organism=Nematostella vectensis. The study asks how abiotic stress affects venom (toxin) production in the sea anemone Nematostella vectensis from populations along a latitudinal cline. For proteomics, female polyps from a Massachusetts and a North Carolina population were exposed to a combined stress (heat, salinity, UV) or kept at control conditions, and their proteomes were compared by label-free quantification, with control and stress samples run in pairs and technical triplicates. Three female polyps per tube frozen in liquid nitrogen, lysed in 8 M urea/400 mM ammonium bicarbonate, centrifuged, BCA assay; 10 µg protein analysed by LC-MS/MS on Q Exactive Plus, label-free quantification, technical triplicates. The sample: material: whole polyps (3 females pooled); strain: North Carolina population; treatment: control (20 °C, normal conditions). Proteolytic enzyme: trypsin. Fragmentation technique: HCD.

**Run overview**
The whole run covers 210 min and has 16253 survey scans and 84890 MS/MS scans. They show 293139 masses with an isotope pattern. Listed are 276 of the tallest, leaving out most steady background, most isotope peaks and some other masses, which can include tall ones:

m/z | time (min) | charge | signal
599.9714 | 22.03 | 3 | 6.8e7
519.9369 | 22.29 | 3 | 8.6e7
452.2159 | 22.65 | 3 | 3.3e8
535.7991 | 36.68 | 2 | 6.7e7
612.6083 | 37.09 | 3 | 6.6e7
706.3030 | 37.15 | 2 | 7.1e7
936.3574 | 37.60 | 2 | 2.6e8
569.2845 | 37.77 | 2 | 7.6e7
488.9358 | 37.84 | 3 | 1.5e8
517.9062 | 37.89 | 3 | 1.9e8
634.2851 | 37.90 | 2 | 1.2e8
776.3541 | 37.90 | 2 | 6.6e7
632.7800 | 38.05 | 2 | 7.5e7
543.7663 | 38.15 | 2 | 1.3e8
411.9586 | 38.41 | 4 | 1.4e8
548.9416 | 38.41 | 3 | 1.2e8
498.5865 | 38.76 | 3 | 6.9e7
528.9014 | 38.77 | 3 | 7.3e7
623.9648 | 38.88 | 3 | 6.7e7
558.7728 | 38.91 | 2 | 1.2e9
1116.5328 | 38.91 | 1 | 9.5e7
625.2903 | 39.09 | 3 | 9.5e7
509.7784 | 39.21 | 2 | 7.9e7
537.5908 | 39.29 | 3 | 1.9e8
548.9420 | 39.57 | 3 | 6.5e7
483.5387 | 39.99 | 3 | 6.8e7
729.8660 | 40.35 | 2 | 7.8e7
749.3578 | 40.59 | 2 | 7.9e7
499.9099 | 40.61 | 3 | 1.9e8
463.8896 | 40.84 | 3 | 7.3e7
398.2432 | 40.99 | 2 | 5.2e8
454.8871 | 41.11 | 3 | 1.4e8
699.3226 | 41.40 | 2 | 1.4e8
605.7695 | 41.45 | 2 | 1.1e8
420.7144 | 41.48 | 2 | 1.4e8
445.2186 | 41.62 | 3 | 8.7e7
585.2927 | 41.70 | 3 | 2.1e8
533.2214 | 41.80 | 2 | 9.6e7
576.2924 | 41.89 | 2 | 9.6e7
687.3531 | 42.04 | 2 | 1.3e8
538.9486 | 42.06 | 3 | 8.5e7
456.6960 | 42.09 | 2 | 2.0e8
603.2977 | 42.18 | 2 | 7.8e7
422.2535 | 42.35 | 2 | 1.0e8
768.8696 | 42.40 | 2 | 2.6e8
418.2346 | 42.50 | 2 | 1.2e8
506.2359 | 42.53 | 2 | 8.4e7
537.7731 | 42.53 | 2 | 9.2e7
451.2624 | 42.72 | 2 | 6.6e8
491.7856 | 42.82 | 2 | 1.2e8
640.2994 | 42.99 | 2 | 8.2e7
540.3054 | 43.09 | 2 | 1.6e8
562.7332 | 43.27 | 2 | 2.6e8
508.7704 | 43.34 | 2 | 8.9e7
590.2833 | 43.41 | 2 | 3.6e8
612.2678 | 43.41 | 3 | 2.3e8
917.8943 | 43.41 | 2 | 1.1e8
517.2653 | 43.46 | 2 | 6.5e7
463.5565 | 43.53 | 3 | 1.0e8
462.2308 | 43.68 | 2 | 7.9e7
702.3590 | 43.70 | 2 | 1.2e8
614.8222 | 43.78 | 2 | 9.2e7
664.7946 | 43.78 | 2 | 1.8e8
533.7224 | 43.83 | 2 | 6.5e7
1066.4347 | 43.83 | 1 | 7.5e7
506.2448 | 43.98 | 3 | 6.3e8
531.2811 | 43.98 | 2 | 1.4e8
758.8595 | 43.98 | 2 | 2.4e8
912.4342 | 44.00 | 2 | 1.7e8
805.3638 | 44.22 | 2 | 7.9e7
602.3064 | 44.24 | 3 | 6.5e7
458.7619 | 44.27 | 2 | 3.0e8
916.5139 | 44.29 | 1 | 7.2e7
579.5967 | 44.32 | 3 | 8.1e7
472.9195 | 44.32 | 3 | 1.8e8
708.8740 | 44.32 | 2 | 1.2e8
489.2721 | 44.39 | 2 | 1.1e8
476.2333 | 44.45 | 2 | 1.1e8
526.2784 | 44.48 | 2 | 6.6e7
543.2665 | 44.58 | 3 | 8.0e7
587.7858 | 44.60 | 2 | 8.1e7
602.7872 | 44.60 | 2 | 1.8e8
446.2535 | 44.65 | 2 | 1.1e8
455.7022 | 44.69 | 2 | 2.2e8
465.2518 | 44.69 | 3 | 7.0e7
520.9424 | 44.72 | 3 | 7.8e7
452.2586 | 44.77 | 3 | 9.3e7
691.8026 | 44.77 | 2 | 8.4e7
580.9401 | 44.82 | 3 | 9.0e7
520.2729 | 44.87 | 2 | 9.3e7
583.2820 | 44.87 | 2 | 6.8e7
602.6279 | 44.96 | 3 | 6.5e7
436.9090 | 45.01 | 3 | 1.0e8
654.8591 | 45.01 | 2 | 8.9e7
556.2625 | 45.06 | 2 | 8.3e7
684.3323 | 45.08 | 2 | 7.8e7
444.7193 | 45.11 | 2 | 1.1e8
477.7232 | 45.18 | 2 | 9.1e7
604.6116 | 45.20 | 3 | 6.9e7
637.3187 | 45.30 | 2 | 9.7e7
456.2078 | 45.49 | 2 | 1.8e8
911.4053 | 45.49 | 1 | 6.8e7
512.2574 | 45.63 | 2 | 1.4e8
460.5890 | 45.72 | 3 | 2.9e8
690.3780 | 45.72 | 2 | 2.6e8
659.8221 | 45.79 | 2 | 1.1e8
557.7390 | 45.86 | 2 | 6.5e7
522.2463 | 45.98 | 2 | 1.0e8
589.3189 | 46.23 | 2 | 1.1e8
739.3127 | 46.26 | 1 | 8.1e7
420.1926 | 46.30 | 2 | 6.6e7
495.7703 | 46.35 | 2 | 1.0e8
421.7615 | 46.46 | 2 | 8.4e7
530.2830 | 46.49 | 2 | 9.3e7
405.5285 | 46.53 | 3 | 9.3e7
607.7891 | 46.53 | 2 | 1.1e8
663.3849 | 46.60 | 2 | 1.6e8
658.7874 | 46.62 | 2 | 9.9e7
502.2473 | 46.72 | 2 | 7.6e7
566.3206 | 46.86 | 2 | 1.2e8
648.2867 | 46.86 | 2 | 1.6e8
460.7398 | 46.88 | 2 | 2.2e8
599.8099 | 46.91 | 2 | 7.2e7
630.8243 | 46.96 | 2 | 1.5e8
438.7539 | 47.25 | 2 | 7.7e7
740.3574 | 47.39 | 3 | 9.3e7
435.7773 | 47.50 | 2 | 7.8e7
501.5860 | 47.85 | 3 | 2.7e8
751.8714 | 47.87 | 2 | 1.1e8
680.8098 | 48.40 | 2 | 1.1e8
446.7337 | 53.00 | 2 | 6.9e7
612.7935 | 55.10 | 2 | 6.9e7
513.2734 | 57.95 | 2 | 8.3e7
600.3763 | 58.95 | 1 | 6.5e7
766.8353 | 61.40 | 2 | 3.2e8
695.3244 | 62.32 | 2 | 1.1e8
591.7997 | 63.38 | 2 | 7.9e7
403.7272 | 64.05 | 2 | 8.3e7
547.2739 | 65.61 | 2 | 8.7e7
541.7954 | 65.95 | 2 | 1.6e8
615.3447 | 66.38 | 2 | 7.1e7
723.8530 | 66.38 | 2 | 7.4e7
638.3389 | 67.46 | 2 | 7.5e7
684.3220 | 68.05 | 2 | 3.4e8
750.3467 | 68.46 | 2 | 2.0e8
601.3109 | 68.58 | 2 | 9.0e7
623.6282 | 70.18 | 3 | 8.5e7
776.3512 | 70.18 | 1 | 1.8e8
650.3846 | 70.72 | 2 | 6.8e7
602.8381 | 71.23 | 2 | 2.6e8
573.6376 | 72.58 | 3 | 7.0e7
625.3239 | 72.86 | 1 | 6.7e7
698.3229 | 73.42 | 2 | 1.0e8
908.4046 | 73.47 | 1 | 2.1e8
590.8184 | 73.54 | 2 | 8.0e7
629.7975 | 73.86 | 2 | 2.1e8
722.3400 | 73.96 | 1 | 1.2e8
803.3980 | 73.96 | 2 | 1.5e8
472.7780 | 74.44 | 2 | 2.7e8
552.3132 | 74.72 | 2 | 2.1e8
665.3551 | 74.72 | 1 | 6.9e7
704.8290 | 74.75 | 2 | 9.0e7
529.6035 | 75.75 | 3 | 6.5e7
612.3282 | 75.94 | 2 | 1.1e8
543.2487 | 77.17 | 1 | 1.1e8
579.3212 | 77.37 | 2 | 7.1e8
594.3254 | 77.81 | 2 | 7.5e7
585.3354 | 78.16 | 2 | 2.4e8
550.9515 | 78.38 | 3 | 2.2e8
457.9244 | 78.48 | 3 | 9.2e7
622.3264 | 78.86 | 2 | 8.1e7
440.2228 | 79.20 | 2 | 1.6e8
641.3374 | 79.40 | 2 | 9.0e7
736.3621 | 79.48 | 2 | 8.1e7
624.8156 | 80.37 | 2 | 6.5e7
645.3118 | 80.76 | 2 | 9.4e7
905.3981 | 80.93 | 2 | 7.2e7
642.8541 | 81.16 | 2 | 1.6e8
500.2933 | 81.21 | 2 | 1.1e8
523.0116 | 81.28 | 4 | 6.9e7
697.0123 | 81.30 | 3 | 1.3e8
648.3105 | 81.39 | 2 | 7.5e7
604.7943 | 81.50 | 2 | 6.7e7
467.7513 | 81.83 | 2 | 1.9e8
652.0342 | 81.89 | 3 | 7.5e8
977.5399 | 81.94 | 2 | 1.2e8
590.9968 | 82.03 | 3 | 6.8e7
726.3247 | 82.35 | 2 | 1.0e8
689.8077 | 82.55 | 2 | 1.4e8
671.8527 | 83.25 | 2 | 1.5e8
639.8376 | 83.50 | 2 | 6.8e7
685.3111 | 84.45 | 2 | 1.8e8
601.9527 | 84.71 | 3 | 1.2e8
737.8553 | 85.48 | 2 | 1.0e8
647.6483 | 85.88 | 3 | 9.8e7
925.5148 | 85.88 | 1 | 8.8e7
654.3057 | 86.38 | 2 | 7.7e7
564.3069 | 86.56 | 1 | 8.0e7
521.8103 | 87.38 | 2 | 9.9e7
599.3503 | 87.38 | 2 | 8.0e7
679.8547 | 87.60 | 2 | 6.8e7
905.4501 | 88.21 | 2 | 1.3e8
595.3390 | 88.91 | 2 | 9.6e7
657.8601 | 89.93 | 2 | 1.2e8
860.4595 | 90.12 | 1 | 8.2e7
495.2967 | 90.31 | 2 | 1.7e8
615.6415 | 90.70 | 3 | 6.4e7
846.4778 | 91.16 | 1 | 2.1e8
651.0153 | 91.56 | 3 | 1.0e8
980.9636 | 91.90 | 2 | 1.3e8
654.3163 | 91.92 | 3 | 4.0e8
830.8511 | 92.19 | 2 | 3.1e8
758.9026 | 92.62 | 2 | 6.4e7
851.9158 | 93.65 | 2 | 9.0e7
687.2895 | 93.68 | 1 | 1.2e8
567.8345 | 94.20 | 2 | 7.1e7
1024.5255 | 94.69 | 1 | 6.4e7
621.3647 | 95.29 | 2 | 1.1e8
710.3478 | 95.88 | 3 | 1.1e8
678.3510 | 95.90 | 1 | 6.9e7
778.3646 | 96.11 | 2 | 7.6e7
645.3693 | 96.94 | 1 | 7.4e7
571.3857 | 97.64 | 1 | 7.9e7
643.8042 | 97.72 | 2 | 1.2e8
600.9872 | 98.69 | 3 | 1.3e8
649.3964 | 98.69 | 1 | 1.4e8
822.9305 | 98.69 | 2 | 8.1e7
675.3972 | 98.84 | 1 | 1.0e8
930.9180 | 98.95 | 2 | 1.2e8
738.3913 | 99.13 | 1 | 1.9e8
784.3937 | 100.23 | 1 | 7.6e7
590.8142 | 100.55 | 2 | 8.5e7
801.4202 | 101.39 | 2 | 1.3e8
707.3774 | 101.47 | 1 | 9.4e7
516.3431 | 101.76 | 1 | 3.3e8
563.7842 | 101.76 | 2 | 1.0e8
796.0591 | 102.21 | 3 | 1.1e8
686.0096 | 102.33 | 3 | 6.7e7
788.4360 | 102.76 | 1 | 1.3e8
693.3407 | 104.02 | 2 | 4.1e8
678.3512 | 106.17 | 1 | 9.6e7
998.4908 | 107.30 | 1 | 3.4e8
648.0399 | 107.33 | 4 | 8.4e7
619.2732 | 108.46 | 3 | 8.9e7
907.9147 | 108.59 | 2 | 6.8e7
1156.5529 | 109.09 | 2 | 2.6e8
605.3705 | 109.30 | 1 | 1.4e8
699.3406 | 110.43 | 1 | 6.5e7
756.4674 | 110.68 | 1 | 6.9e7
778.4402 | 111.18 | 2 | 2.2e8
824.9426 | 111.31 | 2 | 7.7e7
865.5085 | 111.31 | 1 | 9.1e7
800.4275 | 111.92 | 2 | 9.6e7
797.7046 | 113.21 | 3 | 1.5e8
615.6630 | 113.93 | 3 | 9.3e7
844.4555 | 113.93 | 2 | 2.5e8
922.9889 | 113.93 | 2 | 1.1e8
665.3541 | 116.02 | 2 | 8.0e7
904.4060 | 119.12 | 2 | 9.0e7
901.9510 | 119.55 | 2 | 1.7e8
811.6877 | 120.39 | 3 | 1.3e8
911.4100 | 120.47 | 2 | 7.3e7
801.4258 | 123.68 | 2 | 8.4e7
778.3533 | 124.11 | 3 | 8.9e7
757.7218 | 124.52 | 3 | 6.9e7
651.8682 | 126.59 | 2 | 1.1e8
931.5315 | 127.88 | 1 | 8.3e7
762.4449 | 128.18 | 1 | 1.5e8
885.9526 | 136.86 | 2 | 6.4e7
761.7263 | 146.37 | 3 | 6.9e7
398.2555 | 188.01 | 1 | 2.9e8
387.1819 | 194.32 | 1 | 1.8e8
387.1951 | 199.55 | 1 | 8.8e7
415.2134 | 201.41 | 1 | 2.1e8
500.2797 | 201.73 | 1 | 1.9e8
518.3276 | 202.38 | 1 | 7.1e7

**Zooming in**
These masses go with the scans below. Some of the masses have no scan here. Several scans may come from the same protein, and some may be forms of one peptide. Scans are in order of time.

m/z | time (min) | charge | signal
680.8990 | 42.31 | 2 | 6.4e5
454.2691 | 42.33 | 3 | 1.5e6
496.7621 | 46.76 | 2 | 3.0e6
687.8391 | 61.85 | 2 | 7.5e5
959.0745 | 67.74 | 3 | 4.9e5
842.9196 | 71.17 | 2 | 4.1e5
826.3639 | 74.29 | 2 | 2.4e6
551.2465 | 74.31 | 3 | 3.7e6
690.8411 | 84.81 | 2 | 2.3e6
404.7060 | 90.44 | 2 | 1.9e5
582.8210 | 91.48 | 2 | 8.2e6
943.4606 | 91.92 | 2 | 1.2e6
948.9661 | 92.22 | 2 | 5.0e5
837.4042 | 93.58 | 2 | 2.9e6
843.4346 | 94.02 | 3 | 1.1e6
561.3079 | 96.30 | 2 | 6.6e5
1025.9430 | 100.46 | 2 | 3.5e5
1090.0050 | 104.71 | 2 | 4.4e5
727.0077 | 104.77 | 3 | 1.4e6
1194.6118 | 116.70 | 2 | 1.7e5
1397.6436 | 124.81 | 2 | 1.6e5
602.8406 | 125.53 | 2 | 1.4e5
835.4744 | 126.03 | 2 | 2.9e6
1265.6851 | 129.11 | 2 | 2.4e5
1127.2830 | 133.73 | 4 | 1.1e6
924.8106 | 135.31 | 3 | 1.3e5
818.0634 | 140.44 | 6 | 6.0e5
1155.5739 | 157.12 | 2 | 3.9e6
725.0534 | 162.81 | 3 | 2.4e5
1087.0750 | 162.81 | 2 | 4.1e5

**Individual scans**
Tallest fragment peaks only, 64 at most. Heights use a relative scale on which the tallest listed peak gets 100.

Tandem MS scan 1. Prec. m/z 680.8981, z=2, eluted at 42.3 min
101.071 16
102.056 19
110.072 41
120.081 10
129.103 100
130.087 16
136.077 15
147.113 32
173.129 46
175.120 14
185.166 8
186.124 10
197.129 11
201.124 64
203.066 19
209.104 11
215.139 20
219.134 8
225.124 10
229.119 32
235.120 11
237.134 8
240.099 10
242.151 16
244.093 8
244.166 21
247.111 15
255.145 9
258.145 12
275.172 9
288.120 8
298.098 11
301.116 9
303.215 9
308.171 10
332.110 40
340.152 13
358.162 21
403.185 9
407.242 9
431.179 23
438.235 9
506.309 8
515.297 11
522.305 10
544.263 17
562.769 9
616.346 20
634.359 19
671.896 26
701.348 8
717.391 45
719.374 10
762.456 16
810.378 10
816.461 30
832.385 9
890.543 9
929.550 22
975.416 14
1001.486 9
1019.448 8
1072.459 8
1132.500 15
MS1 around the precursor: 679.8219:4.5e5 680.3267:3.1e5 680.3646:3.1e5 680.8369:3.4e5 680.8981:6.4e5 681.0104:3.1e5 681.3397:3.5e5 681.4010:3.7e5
Proposed peptide: ELDLKKPVYQK (probable)
Protein: S-adenosylmethionine synthase (NEMVEDRAFT_v1g237177, A7SEP5)
Explained peaks: y1-H2O = 129.103, y1 = 147.113, parent-H2O 2+ = 671.896, b3 = 358.162, a2 = 215.139, a1 = 102.056, y5 = 634.359, y1-NH3 = 130.087, y6 = 762.456, immonium Q = 101.071, immonium Y = 136.077, b3-H2O = 340.152, y2-NH3 = 258.145, b2-H2O = 225.124, y7 = 890.543, y3 = 438.235, y2 = 275.172
Probable second peptide in the scan: SDEVLVTTPDRK [z=2] - b2 = 203.066, y2 = 303.215, b3 = 332.110, b4 = 431.179, y4 = 515.297, b5 = 544.263, y5 = 616.346, y6 = 717.391, y7 = 816.461, y8 = 929.550

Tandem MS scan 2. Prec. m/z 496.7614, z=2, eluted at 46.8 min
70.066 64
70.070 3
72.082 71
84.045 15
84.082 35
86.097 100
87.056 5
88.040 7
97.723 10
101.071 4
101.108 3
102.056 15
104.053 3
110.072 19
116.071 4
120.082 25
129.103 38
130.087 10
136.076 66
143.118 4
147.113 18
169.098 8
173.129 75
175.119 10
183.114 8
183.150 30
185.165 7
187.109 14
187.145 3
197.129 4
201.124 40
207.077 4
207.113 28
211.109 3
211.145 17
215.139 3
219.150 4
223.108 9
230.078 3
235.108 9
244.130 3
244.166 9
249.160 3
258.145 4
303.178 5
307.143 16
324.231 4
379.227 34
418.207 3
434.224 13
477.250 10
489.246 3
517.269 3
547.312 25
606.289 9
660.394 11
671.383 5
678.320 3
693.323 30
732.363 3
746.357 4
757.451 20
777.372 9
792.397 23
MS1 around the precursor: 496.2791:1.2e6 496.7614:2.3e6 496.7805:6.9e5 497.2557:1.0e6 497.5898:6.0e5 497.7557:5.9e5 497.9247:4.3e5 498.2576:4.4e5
Proposed peptide: SLVSEGLC(cam)K (secure)
Protein: S-adenosylmethionine synthase (NEMVEDRAFT_v1g237177, A7SEP5)
Explained peaks: immonium L/I = 86.097, a2 = 173.129, immonium V = 72.082, b2 = 201.124, y1-H2O = 129.103, immonium K-NH3 = 84.082, y6 = 693.323, y7 = 792.397, y1 = 147.113, y2 = 307.143, immonium E = 102.056, immonium E-H2O = 84.045, y4 = 477.250, y1-NH3 = 130.087, y5 = 606.289, b2-H2O = 183.114, immonium K = 101.108

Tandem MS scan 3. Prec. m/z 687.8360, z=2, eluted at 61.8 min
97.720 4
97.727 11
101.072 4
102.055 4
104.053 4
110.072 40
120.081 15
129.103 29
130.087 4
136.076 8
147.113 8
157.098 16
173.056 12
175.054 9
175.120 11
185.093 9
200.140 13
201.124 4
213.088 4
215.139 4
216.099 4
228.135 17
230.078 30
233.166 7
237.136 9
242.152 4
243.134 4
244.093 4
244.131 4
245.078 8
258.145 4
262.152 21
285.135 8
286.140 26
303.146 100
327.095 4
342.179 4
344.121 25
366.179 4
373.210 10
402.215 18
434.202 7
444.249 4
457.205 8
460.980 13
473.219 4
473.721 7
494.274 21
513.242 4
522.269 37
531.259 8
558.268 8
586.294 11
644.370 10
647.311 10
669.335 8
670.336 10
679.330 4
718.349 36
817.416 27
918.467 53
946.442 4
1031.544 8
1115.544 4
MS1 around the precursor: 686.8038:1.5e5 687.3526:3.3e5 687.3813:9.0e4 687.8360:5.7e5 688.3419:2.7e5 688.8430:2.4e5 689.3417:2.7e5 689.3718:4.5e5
Proposed peptide: DNNLTVANVGDSR (secure)
Protein: protein-serine/threonine phosphatase (NEMVEDRAFT_v1g137089, A7SXS4)
Explained peaks: y9 = 918.467, y7 = 718.349, b2 = 230.078, y8 = 817.416, b3 = 344.121, y2 = 262.152, y1 = 175.120, y6 = 647.311, b4 = 457.205, y10 = 1031.544, y4 = 434.202, int. NNL = 342.179, b3-NH3 = 327.095, parent-NH3 2+ = 679.330

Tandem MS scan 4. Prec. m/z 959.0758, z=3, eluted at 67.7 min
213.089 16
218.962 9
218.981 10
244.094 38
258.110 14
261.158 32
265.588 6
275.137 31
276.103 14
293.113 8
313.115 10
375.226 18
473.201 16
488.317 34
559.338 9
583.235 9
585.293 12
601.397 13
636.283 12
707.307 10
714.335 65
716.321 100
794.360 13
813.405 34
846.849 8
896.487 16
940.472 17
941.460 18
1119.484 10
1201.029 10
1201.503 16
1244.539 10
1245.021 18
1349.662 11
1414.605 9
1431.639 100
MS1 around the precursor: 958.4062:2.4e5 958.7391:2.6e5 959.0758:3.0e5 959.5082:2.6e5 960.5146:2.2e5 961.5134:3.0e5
Proposed peptide: AADQSYEDGGEYGVPDEEDENDVKNK as its M+2 isotope (probable)
Protein: Ubiquinone biosynthesis protein (NEMVEDRAFT_v1g193777, A7SUS2)
Explained peaks: y12 = 1431.639, y12 2+ = 716.321, int. DQ = 244.094, y4 = 488.317, y2 = 261.158, b5 = 473.201, int. PD = 213.089, b3 = 258.110, y14 2+ = 794.360, y20 2+ = 1119.484, y12-H2O 2+ = 707.307, y21 2+ = 1201.029, y22 2+ = 1244.539, y12-NH3 = 1414.605, int. YE = 293.113

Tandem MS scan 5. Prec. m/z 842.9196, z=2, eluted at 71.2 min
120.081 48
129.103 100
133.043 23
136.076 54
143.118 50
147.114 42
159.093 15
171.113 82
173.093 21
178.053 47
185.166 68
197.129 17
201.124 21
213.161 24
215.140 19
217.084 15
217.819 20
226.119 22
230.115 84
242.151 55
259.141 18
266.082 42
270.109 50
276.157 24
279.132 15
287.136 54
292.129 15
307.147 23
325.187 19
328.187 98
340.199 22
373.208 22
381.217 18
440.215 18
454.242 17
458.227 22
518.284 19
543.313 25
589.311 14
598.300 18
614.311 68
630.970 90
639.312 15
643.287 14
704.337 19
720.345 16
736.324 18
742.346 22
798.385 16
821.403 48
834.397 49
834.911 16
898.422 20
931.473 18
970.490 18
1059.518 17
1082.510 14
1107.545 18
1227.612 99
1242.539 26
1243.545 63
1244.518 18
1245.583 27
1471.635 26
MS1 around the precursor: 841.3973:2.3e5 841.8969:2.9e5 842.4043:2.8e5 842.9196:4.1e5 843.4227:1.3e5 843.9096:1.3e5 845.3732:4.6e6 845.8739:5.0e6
Proposed peptide: GLATDPAQQVDAHFSK (probable)
Protein: Uncharacterized protein (NEMVEDRAFT_v1g142064, A7T1P5)
Explained peaks: y1-H2O = 129.103, y11 = 1227.612, b2 = 171.113, y11 2+ = 614.311, b3 = 242.151, a2 = 143.118, parent-NH3 2+ = 834.397, immonium F = 120.081, y1 = 147.114, b5 = 458.227, b4-H2O = 325.187, y6 = 704.337, b5-H2O = 440.215, y8 = 931.473, y3 = 381.217, y9 = 1059.518, int. PAQQVD = 639.312, y5 = 589.311

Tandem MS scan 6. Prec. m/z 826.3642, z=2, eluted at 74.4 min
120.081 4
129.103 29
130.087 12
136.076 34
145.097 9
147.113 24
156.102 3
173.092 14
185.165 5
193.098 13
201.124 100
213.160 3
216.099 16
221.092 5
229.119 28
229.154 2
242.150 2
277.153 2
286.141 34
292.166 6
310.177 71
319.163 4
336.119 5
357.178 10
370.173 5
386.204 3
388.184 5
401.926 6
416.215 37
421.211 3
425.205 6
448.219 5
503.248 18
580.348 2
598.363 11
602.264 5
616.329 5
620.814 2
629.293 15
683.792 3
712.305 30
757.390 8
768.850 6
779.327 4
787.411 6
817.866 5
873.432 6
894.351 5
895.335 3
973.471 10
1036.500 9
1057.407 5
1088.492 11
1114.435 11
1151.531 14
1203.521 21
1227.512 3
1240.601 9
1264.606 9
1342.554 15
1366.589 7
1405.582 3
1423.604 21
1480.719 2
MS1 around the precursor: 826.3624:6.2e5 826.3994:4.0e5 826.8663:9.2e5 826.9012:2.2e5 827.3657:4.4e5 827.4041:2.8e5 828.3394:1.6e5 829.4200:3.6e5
Proposed peptide: DIGYDDSEKGFDYK (secure)
Protein: S-adenosylmethionine synthase (NEMVEDRAFT_v1g237177, A7SEP5)
Explained peaks: a2 = 201.124, y2 = 310.177, immonium Y = 136.076, b3 = 286.141, y12 2+ = 712.305, y1-H2O = 129.103, b2 = 229.119, y1 = 147.113, y12 = 1423.604, y10 = 1203.521, b12 = 1342.554, y5 = 629.293, int. GY-CO = 193.098, y1-NH3 = 130.087, y9 = 1088.492, y8 = 973.471, y6 = 757.390, y11 = 1366.589, y3 = 425.205, y13 2+ = 768.850, y2-H2O = 292.166, int. GY = 221.092, int. GYD = 336.119, y10 2+ = 602.264, int. KGFD = 448.219, immonium F = 120.081, b11 = 1227.512, b8 = 895.335, y11 2+ = 683.792, y12-H2O = 1405.582

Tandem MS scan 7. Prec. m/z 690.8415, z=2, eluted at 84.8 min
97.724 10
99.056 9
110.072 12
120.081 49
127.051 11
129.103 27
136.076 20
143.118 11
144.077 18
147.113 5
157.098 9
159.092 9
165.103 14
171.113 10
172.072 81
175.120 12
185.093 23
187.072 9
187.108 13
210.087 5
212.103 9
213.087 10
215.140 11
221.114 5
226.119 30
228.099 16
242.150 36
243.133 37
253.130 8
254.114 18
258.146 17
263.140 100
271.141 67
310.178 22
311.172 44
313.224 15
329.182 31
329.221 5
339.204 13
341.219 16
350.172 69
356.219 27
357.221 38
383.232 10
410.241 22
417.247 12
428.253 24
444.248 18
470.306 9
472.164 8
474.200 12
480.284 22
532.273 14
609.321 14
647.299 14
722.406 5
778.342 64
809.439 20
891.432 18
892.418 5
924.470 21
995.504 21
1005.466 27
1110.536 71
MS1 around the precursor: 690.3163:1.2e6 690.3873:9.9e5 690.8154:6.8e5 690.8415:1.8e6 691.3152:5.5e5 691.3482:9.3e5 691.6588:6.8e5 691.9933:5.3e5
Proposed peptide: NGVDADSIEGIYK (secure)
Protein: Large ribosomal subunit protein uL18 (NEMVEDRAFT_v1g179973, A7RMX8)
Explained peaks: b2 = 172.072, y10 = 1110.536, b3 = 271.141, y1-H2O = 129.103, y4 = 480.284, y2 = 310.178, y9 = 995.504, y8 = 924.470, immonium Y = 136.076, y7 = 809.439, a2 = 144.077, b3-NH3 = 254.114, y5 = 609.321, b3-H2O = 253.130, y1 = 147.113, y6 = 722.406
Probable second peptide in the scan: GSTENIMDDIER [z=2] - y1 = 175.120, y3 = 417.247, y4 = 532.273, y5 = 647.299, y6 = 778.342, y7 = 891.432, y8 = 1005.466

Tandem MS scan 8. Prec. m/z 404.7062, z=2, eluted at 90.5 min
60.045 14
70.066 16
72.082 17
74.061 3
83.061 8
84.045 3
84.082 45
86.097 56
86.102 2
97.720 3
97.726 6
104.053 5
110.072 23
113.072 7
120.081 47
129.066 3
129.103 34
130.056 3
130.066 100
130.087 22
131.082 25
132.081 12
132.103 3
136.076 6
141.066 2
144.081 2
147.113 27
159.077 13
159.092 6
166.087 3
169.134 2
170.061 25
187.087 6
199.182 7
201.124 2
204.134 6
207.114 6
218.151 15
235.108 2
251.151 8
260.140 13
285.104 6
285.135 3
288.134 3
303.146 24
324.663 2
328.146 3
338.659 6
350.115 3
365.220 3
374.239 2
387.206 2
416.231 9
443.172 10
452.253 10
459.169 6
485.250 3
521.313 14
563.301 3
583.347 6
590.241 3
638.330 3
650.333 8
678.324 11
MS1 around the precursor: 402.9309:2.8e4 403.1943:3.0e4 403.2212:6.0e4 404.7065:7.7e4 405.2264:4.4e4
Proposed peptide: ASSFLHF (favoured)
Protein: Uncharacterized protein (NEMVEDRAFT_v1g142064, A7T1P5), if the peptide is right
Explained peaks: immonium L/I = 86.097, immonium F = 120.081, a2 = 131.082, y2 = 303.146, immonium H = 110.072, immonium S = 60.045, b2 = 159.077, y3 = 416.231, y5 = 650.333, y2-H2O = 285.135, int. SFLH = 485.250, y1 = 166.087, y4 = 563.301, b2-H2O = 141.066

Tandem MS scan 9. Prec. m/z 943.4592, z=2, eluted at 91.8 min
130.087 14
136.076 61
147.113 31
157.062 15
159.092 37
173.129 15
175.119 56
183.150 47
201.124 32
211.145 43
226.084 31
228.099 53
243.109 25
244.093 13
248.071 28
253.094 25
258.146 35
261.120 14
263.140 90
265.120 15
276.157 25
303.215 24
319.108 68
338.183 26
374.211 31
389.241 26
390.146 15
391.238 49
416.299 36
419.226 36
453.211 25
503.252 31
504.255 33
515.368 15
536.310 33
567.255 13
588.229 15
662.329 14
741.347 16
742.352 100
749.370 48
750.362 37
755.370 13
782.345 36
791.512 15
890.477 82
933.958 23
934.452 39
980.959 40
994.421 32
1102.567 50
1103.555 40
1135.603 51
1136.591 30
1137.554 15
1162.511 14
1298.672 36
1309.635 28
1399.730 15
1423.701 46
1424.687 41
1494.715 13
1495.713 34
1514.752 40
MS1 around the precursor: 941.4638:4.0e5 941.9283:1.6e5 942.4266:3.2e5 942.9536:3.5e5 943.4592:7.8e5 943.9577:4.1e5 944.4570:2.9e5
Proposed peptide: (ac)-SNQDTYNDDLYVLKR (secure)
Protein: Ribonucleoside-diphosphate reductase (NEMVEDRAFT_v1g158066, A7RFW8)
Explained peaks: immonium Y = 136.076, y1 = 175.119, y9 = 1135.603, y12-NH3 2+ = 749.370, y12 = 1514.752, parent-H2O 2+ = 934.452, y10 = 1298.672, y3 = 416.299, b2-H2O = 226.084, y2 = 303.215, y4 = 515.368, b5 = 588.229, y6 = 791.512, y11 = 1399.730, b2 = 244.093

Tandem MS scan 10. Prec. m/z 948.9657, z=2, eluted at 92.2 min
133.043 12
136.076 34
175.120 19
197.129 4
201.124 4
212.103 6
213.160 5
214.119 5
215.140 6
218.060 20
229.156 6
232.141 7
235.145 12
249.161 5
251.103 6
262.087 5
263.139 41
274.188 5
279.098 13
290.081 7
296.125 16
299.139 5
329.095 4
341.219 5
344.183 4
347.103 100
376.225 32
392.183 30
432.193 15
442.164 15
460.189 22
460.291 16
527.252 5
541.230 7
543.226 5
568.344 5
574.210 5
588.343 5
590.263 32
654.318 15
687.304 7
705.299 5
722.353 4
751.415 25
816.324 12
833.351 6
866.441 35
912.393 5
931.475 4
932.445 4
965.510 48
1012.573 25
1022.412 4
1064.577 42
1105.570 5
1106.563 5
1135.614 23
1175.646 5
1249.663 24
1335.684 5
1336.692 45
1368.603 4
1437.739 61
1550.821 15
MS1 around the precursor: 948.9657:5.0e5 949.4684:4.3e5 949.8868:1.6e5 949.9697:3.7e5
Proposed peptide: C(cam)GEITSNAVVDYQSVVR (secure)
Protein: S-adenosylmethionine synthase (NEMVEDRAFT_v1g237177, A7SEP5)
Explained peaks: b3 = 347.103, y13 = 1437.739, y8 = 965.510, y12 = 1336.692, y9 = 1064.577, y7 = 866.441, immonium Y = 136.076, y6 = 751.415, y11 = 1249.663, y10 = 1135.614, b4 = 460.189, b2 = 218.060, y1 = 175.120, y4 = 460.291, a4 = 432.193, y14 = 1550.821, int. DY = 279.098, b8-NH3 = 816.324, a1 = 133.043, int. IT = 215.140, int. DY-CO = 251.103, b8 = 833.351, b5-H2O = 543.226, y5 = 588.343, y2 = 274.188, int. IT-H2O = 197.129, int. EIT = 344.183, b3-H2O = 329.095

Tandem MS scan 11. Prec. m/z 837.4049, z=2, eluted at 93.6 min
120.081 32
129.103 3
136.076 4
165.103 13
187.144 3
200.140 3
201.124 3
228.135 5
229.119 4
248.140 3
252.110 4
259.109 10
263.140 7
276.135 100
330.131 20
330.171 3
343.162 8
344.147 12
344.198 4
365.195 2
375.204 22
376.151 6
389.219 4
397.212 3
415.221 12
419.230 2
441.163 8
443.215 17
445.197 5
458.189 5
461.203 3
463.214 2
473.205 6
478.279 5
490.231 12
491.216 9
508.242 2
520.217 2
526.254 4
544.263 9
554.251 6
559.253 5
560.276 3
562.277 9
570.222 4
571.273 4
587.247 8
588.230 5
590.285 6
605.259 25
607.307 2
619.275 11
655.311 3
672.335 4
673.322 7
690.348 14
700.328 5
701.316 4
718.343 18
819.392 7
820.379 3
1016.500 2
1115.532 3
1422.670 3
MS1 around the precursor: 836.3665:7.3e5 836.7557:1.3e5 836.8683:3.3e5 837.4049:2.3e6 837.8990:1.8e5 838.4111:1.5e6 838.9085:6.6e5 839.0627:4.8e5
Proposed peptide: unassigned

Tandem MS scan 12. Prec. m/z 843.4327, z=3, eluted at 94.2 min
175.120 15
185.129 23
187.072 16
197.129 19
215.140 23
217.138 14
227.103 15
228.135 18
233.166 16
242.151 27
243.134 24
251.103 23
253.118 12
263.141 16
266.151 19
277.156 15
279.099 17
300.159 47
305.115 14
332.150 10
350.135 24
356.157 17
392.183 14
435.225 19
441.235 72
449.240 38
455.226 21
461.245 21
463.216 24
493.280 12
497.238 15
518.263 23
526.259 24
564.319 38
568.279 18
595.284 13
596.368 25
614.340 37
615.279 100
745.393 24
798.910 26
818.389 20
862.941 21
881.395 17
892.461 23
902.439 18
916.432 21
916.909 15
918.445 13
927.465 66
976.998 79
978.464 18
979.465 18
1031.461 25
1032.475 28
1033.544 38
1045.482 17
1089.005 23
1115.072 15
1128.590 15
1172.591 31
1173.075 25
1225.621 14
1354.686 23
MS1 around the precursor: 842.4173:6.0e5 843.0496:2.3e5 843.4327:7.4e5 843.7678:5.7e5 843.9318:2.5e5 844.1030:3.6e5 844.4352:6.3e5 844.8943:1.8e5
Proposed peptide: LADYLVEQTQALQESQDAPRPR (probable)
Protein: Ubiquinone biosynthesis protein (NEMVEDRAFT_v1g193777, A7SUS2)
Explained peaks: y17 2+ = 976.998, y16 2+ = 927.465, b3 = 300.159, y18 2+ = 1033.544, y20 2+ = 1172.591, y14 2+ = 798.910, y5 = 596.368, int. ADY = 350.135, b4 = 463.216, b2 = 185.129, y8-NH3 2+ = 455.226, y15 2+ = 862.941, a4 = 435.225, y19 2+ = 1115.072, y1 = 175.120, int. DYL = 392.183, y16-H2O 2+ = 918.445

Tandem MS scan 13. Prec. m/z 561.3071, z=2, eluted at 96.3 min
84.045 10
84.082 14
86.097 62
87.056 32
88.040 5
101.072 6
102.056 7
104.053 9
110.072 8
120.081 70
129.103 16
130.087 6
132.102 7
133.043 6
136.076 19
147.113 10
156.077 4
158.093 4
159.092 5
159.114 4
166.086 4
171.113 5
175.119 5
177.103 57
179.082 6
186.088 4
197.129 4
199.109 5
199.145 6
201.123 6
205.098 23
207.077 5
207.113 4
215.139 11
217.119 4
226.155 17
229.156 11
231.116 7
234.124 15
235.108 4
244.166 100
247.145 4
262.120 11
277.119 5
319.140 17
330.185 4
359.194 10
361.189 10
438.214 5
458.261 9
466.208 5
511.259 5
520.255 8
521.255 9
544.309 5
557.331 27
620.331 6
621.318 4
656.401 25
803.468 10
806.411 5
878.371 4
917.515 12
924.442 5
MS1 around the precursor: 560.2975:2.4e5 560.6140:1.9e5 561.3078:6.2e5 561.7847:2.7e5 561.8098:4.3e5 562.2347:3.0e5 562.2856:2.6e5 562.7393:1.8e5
Proposed peptide: GFNFVVVDPK (secure)
Protein: ILEI/PANDER domain-containing protein (NEMVEDRAFT_v1g198494, A7RKN2)
Explained peaks: y2 = 244.166, immonium F = 120.081, a2 = 177.103, immonium N = 87.056, y5 = 557.331, y6 = 656.401, b2 = 205.098, y2-H2O = 226.155, b3 = 319.140, y1-H2O = 129.103, int. FN-CO = 234.124, immonium K-NH3 = 84.082, y8 = 917.515, int. FN = 262.120, y7 = 803.468, y1 = 147.113, y3 = 359.194, int. NFV = 361.189, y4 = 458.261, y1-NH3 = 130.087, int. VV = 199.145, a4 = 438.214, immonium D = 88.040, b4 = 466.208, int. FV = 247.145

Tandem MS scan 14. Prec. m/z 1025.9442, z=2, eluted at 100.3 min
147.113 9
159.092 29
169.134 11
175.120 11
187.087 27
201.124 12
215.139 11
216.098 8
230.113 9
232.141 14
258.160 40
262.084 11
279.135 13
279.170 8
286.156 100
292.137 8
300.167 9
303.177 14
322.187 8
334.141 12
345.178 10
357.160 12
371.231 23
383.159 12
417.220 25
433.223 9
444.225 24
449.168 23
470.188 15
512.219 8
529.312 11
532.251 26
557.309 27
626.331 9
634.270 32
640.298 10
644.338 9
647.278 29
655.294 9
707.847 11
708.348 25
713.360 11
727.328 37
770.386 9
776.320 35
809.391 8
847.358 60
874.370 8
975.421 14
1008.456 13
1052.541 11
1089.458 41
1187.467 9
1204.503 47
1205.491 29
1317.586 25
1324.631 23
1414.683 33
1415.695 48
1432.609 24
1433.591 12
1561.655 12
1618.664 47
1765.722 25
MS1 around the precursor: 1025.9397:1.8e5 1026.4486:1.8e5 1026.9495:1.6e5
Proposed peptide: VWFGEDLDNQAEDDNAGR (secure)
Protein: ILEI/PANDER domain-containing protein (NEMVEDRAFT_v1g198494, A7RKN2)
Explained peaks: b2 = 286.156, y8 = 847.358, y15 = 1618.664, y11 = 1204.503, y10 = 1089.458, a2 = 258.160, y7 = 776.320, immonium W = 159.092, y6 = 647.278, y5 = 532.251, y4 = 417.220, y16 = 1765.722, y12 = 1317.586, y13 = 1432.609, int. FGED = 449.168, y2 = 232.141, y9 = 975.421, y3 = 303.177, int. FGE = 334.141, y14 = 1561.655, y1 = 175.120, y11-NH3 = 1187.467, b3 = 433.223, y16-H2O 2+ = 874.370

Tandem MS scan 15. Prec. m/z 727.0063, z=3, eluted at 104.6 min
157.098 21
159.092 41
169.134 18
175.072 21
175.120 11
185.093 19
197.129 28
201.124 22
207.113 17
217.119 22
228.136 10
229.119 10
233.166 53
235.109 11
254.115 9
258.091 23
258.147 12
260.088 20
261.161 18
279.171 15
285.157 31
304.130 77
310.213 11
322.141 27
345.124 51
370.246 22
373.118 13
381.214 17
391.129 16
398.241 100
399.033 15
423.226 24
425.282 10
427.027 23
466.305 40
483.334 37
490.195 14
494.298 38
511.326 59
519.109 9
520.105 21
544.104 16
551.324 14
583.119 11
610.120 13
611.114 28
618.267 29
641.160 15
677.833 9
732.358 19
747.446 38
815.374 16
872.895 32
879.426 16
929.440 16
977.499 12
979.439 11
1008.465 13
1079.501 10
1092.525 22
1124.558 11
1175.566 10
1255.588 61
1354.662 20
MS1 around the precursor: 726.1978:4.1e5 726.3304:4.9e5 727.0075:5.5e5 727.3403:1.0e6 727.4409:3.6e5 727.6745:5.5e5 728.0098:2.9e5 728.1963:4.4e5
Proposed peptide: SSFIDGSMVYDDDPVKFEK (secure)
Protein: Uncharacterized protein (NEMVEDRAFT_v1g142064, A7T1P5)
Explained peaks: b3-H2O = 304.130, y10 = 1255.588, y6 = 747.446, y15 2+ = 872.895, b3 = 322.141, y3 = 423.226, y9 = 1092.525, b2 = 175.072, int. DGS = 260.088, y11 = 1354.662, y16 2+ = 929.440, int. DGSM = 391.129, y14 2+ = 815.374, y4 = 551.324, y2-H2O = 258.147, y8 = 977.499, y11 2+ = 677.833

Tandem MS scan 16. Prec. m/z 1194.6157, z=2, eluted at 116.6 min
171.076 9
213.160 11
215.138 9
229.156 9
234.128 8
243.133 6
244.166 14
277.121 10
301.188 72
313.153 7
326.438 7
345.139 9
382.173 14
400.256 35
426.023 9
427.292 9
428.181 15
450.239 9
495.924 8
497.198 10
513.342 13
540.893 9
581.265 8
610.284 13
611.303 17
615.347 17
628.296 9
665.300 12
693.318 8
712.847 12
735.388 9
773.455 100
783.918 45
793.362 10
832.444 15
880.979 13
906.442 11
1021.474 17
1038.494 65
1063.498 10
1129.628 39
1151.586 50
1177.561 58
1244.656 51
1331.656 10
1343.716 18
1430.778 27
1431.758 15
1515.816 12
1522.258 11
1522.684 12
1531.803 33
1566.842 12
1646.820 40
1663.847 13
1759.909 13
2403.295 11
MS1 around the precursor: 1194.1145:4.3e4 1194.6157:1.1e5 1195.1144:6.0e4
Proposed peptide: unidentified

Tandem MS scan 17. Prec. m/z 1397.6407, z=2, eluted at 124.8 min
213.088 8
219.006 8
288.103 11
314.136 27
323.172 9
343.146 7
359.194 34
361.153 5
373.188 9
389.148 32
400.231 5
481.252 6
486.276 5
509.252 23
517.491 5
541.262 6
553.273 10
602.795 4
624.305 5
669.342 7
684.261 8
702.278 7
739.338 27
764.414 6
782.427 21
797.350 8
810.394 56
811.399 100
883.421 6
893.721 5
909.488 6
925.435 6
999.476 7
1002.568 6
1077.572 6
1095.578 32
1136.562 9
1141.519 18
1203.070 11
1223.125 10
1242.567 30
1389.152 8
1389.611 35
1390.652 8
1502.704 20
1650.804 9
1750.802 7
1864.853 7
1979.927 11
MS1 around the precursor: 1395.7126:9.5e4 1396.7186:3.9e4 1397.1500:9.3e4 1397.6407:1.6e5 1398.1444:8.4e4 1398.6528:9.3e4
Proposed peptide: MEPLDTQN(deam)NTFLFTSESVGEGHPDK (uncertain); alternatively MEPLDTQNN(deam)TFLFTSESVGEGHPDK (outside chance); alternatively MEPLDTQNNTFLFTSESVGEGHPDK as its M+1 isotope (outside chance)
Either deamidation, or the instrument picked a heavier isotope.
Protein: S-adenosylmethionine synthase (NEMVEDRAFT_v1g237177, A7SEP5)
Explained peaks (first sequence): y13 = 1389.611, y3 = 359.194, y12 = 1242.567, y7 = 739.338, y14 = 1502.704, y11 = 1141.519, y18 = 1979.927, y5 = 553.273, b7-H2O = 797.350, y16 = 1750.802, y17 = 1864.853, y9 = 925.435

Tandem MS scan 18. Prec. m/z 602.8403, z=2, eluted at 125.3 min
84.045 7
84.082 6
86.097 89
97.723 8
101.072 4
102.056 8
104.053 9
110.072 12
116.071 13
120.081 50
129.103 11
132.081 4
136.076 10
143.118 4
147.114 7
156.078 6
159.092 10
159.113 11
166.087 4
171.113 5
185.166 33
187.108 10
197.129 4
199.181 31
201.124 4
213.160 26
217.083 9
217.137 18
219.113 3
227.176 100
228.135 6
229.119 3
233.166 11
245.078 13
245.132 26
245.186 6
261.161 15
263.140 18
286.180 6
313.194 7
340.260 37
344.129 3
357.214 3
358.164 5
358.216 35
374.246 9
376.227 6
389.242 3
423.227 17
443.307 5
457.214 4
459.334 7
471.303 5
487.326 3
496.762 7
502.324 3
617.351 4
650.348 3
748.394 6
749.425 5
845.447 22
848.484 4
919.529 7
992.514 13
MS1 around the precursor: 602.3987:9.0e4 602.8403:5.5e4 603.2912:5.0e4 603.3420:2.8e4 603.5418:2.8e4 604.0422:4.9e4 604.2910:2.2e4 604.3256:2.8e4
Proposed peptide: LVFPMDILEK (secure)
Protein: Minor histocompatibility antigen H13 (NEMVEDRAFT_v1g228311, A7RM71)
Explained peaks: immonium L/I = 86.097, immonium F = 120.081, a2 = 185.166, b2 = 213.160, y7 = 845.447, y7 2+ = 423.227, y8 = 992.514, y1-H2O = 129.103, immonium M = 104.053, immonium E = 102.056, y8 2+ = 496.762, immonium E-H2O = 84.045, y1 = 147.114, immonium K-NH3 = 84.082, y6 = 748.394, int. PMDI = 457.214, y5 = 617.351, y3 = 389.242, int. PMD = 344.129, y4 = 502.324

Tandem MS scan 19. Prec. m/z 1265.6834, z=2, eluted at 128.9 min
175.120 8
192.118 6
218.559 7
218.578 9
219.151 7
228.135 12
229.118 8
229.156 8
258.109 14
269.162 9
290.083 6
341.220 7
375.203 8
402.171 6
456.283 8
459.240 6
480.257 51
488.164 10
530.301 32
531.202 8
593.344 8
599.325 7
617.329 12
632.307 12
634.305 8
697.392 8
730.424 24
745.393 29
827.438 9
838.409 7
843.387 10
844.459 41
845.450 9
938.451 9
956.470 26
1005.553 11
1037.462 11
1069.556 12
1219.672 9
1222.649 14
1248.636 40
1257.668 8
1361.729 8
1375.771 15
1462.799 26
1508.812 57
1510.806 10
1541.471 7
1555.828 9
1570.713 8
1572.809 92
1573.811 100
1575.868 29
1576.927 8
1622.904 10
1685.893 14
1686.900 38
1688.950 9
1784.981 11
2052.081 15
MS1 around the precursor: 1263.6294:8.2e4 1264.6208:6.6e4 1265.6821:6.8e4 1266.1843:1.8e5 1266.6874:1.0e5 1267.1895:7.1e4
Proposed peptide: FVQEQLVLPDGM(ox)VDLVSLNIQR as its M+1 isotope (probable)
Protein: Uncharacterized protein (NEMVEDRAFT_v1g142064, A7T1P5)
Explained peaks: y14 iso1 = 1573.811, y14 = 1572.809, y14-CH4SO = 1508.812, b7 = 844.459, y15 iso1 = 1686.900, y4 = 530.301, b6 = 745.393, y6 = 730.424, y15 = 1685.893, b5 = 632.307, y19-NH3 2+ = 1069.556, y16 = 1784.981, b7-NH3 = 827.438, y1 = 175.120, b3 = 375.203, a2 = 219.151, int. QLV = 341.220

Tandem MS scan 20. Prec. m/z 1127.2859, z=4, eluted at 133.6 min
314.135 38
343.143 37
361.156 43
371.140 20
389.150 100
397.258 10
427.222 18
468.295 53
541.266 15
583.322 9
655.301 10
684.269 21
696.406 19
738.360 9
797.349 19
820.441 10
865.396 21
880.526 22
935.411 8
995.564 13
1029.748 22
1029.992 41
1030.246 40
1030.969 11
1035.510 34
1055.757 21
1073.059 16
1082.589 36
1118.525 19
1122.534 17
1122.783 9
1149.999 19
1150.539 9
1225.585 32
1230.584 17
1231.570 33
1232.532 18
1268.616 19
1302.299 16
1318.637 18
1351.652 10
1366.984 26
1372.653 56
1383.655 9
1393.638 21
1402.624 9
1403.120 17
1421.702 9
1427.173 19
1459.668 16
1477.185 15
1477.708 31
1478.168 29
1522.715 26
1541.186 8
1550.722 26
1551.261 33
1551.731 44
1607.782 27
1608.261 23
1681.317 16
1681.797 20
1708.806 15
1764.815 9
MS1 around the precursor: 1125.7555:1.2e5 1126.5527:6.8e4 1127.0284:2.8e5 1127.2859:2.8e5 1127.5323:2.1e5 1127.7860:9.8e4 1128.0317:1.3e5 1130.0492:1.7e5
Proposed peptide: MEPLDTQNNTFLFTSESVGEGHPDKMC(cam)DQISDAILDAHLK as its M+2 isotope (favoured); alternatively MEPLDTQNN(deam)TFLFTSESVGEGHPDKMC(cam)DQISDAILDAHLK as its M+1 isotope (outside chance)
Either deamidation, or the instrument picked a heavier isotope.
Protein: S-adenosylmethionine synthase (NEMVEDRAFT_v1g237177, A7SEP5)
Explained peaks (first sequence): y4 = 468.295, b13 = 1551.731, y10 = 1082.589, y18 2+ = 1035.510, y22 2+ = 1225.585, y28 2+ = 1550.722, y8 = 880.526, y6 = 696.406, b7-H2O = 797.349, int. PLDT = 427.222, b33 3+ = 1232.532, y24 2+ = 1318.637, parent-NH3 4+ = 1122.534, y33 3+ = 1230.584, y27 2+ = 1477.185, y9 = 995.564, y3 = 397.258, y5 = 583.322, parent-NH3 4+ iso1 = 1122.783

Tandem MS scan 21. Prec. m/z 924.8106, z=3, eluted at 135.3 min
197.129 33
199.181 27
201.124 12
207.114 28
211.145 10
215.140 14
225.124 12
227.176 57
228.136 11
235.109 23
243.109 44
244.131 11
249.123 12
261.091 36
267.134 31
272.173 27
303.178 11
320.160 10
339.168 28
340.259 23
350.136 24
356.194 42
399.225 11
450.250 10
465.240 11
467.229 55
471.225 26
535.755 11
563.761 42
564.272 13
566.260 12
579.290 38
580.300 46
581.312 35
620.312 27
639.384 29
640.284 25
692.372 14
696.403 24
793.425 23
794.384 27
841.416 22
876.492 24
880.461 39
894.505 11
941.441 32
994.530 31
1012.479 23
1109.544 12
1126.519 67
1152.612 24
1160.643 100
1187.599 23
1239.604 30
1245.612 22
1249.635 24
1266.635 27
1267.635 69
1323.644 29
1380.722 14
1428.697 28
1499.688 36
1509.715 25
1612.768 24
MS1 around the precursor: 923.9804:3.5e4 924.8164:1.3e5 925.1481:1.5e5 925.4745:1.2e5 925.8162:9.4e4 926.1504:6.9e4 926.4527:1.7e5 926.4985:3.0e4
Proposed peptide: HVDDVDLFAGGIMEIPVKGGSLGPTFT (probable)
Protein: Uncharacterized protein (NEMVEDRAFT_v1g142064, A7T1P5)
Explained peaks: y12 = 1160.643, b11 = 1126.519, b11 2+ = 563.761, b14 = 1499.688, b8 = 941.441, y2 = 267.134, b12 = 1239.604, b7 = 794.384, b12 2+ = 620.312, b8 2+ = 471.225, b15 = 1612.768, b9 = 1012.479, b5 = 566.260, y2-H2O = 249.123, int. GGI = 228.136, y4 = 465.240

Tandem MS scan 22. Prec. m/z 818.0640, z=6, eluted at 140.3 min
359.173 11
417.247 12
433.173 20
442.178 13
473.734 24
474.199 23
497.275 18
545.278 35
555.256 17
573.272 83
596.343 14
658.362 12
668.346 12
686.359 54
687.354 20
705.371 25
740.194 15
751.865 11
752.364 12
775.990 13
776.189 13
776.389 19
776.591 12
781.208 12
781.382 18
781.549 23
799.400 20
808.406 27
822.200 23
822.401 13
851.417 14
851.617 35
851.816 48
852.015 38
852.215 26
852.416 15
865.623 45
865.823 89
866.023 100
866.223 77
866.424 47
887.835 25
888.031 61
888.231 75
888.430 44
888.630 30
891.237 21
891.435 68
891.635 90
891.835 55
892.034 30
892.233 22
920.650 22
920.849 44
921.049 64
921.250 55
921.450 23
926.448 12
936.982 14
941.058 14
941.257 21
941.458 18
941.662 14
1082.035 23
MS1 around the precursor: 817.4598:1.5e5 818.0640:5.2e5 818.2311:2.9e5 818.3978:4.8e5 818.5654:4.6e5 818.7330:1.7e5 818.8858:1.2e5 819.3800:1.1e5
Proposed peptide: no peptide assigned

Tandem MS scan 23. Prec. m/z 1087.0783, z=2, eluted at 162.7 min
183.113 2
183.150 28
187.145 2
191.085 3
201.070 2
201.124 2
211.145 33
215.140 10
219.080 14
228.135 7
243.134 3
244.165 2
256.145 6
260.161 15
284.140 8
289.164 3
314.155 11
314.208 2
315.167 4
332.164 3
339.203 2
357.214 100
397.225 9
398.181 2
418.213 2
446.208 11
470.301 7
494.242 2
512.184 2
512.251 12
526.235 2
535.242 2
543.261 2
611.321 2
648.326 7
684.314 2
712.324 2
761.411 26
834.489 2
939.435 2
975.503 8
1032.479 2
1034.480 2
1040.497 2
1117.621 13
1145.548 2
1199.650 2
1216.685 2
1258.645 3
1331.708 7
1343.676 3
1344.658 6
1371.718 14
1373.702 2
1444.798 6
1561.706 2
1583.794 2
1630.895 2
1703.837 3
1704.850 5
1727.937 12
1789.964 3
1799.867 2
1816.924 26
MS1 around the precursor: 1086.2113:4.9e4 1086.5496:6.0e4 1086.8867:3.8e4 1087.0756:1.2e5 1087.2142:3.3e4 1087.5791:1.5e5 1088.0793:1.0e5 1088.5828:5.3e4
Proposed peptide: MSLNPWLDVPWHNLLPLQ (secure)
Protein: Uncharacterized protein (NEMVEDRAFT_v1g142064, A7T1P5)
Explained peaks: y3 = 357.214, int. LP = 211.145, int. LP-CO = 183.150, b15 = 1816.924, int. PWHNLL = 761.411, y2 = 260.161, b2 = 219.080, y9 = 1117.621, int. PWLD = 512.251, y14 = 1727.937, b3-H2O = 314.155, b4 = 446.208, int. PWL = 397.225, int. PW = 284.140, y4 = 470.301, y11 = 1331.708, int. PWHNL = 648.326, int. LN = 228.135, y12 = 1444.798, int. PW-CO = 256.145, b14 iso1 = 1704.850, int. SLN = 315.167, b14 = 1703.837, b3 = 332.164, a2 = 191.085, y2-NH3 = 243.134, b5 = 543.261, y10 = 1216.685, y3-H2O = 339.203, b2-H2O = 201.070, b5-NH3 = 526.235, y7 = 834.489, int. PWLDV = 611.321, int. SL = 201.124, int. PWHN = 535.242, b8-H2O = 939.435, a4 = 418.213, y10-NH3 = 1199.650, y13 = 1630.895, int. NPW = 398.181, int. SL-H2O = 183.113

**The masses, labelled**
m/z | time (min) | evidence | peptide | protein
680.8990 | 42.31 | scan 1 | ELDLKKPVYQK | S-adenosylmethionine synthase (A7SEP5)
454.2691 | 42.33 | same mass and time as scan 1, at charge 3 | ELDLKKPVYQK | S-adenosylmethionine synthase (A7SEP5)
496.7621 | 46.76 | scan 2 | SLVSEGLC(cam)K | S-adenosylmethionine synthase (A7SEP5)
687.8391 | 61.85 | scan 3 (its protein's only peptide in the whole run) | DNNLTVANVGDSR | protein-serine/threonine phosphatase (A7SXS4) (rests on one peptide)
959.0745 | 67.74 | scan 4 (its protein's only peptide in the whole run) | AADQSYEDGGEYGVPDEEDENDVKNK as its M+2 isotope | Ubiquinone biosynthesis protein (A7SUS2) (rests on one peptide)
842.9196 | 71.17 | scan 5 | GLATDPAQQVDAHFSK | Uncharacterized protein (A7T1P5)
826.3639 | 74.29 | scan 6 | DIGYDDSEKGFDYK | S-adenosylmethionine synthase (A7SEP5)
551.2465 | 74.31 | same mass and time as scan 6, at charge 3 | DIGYDDSEKGFDYK | S-adenosylmethionine synthase (A7SEP5)
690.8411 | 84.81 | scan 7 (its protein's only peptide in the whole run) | NGVDADSIEGIYK | Large ribosomal subunit protein uL18 (A7RMX8) (rests on one peptide)
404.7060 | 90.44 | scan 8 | ASSFLHF (uncertain) | Uncharacterized protein (A7T1P5), if the peptide is right
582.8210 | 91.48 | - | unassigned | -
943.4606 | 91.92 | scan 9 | (ac)-SNQDTYNDDLYVLKR | Ribonucleoside-diphosphate reductase (A7RFW8)
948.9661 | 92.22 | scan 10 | C(cam)GEITSNAVVDYQSVVR | S-adenosylmethionine synthase (A7SEP5)
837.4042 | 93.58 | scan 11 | unassigned | -
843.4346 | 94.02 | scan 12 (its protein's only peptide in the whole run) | LADYLVEQTQALQESQDAPRPR | Ubiquinone biosynthesis protein (A7SUS2) (rests on one peptide)
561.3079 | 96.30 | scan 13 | GFNFVVVDPK | ILEI/PANDER domain-containing protein (A7RKN2)
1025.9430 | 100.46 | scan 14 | VWFGEDLDNQAEDDNAGR | ILEI/PANDER domain-containing protein (A7RKN2)
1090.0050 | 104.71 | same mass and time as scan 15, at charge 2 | SSFIDGSMVYDDDPVKFEK | Uncharacterized protein (A7T1P5)
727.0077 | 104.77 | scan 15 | SSFIDGSMVYDDDPVKFEK | Uncharacterized protein (A7T1P5)
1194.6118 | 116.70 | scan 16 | unassigned | -
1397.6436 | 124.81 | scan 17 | MEPLDTQN(deam)NTFLFTSESVGEGHPDK (uncertain) | S-adenosylmethionine synthase (A7SEP5)
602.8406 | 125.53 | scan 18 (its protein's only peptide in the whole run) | LVFPMDILEK | Minor histocompatibility antigen H13 (A7RM71) (rests on one peptide)
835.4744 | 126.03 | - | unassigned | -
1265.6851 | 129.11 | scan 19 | FVQEQLVLPDGM(ox)VDLVSLNIQR as its M+1 isotope | Uncharacterized protein (A7T1P5)
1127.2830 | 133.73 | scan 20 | MEPLDTQNNTFLFTSESVGEGHPDKMC(cam)DQISDAILDAHLK as its M+2 isotope (uncertain) | S-adenosylmethionine synthase (A7SEP5)
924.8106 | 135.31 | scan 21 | HVDDVDLFAGGIMEIPVKGGSLGPTFT | Uncharacterized protein (A7T1P5)
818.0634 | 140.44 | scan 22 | unassigned | -
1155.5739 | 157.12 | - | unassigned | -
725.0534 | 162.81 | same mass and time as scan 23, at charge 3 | MSLNPWLDVPWHNLLPLQ | Uncharacterized protein (A7T1P5)
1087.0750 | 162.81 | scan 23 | MSLNPWLDVPWHNLLPLQ | Uncharacterized protein (A7T1P5)

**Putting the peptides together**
- Scans 1, 2, 6, 10, 17 and 20: 6 peptides of S-adenosylmethionine synthase (NEMVEDRAFT_v1g237177, A7SEP5). These scans cover residues 21-60, 81-97, 102-115, 317-325 and 376-386 of its 407 residues.
- Scans 4 and 12: 2 peptides of Ubiquinone biosynthesis protein (NEMVEDRAFT_v1g193777, A7SUS2). These scans cover residues 64-89 and 144-165 of its 307 residues.
- Scans 5, 15, 19, 21 and 23: 5 peptides of Uncharacterized protein (NEMVEDRAFT_v1g142064, A7T1P5). These scans cover residues 151-169, 365-402, 447-473 and 549-566 of its 566 residues. Scan 8 may belong here too.
- Scans 13 and 14: 2 peptides of ILEI/PANDER domain-containing protein (NEMVEDRAFT_v1g198494, A7RKN2). These scans cover residues 145-154 and 300-317 of its 327 residues.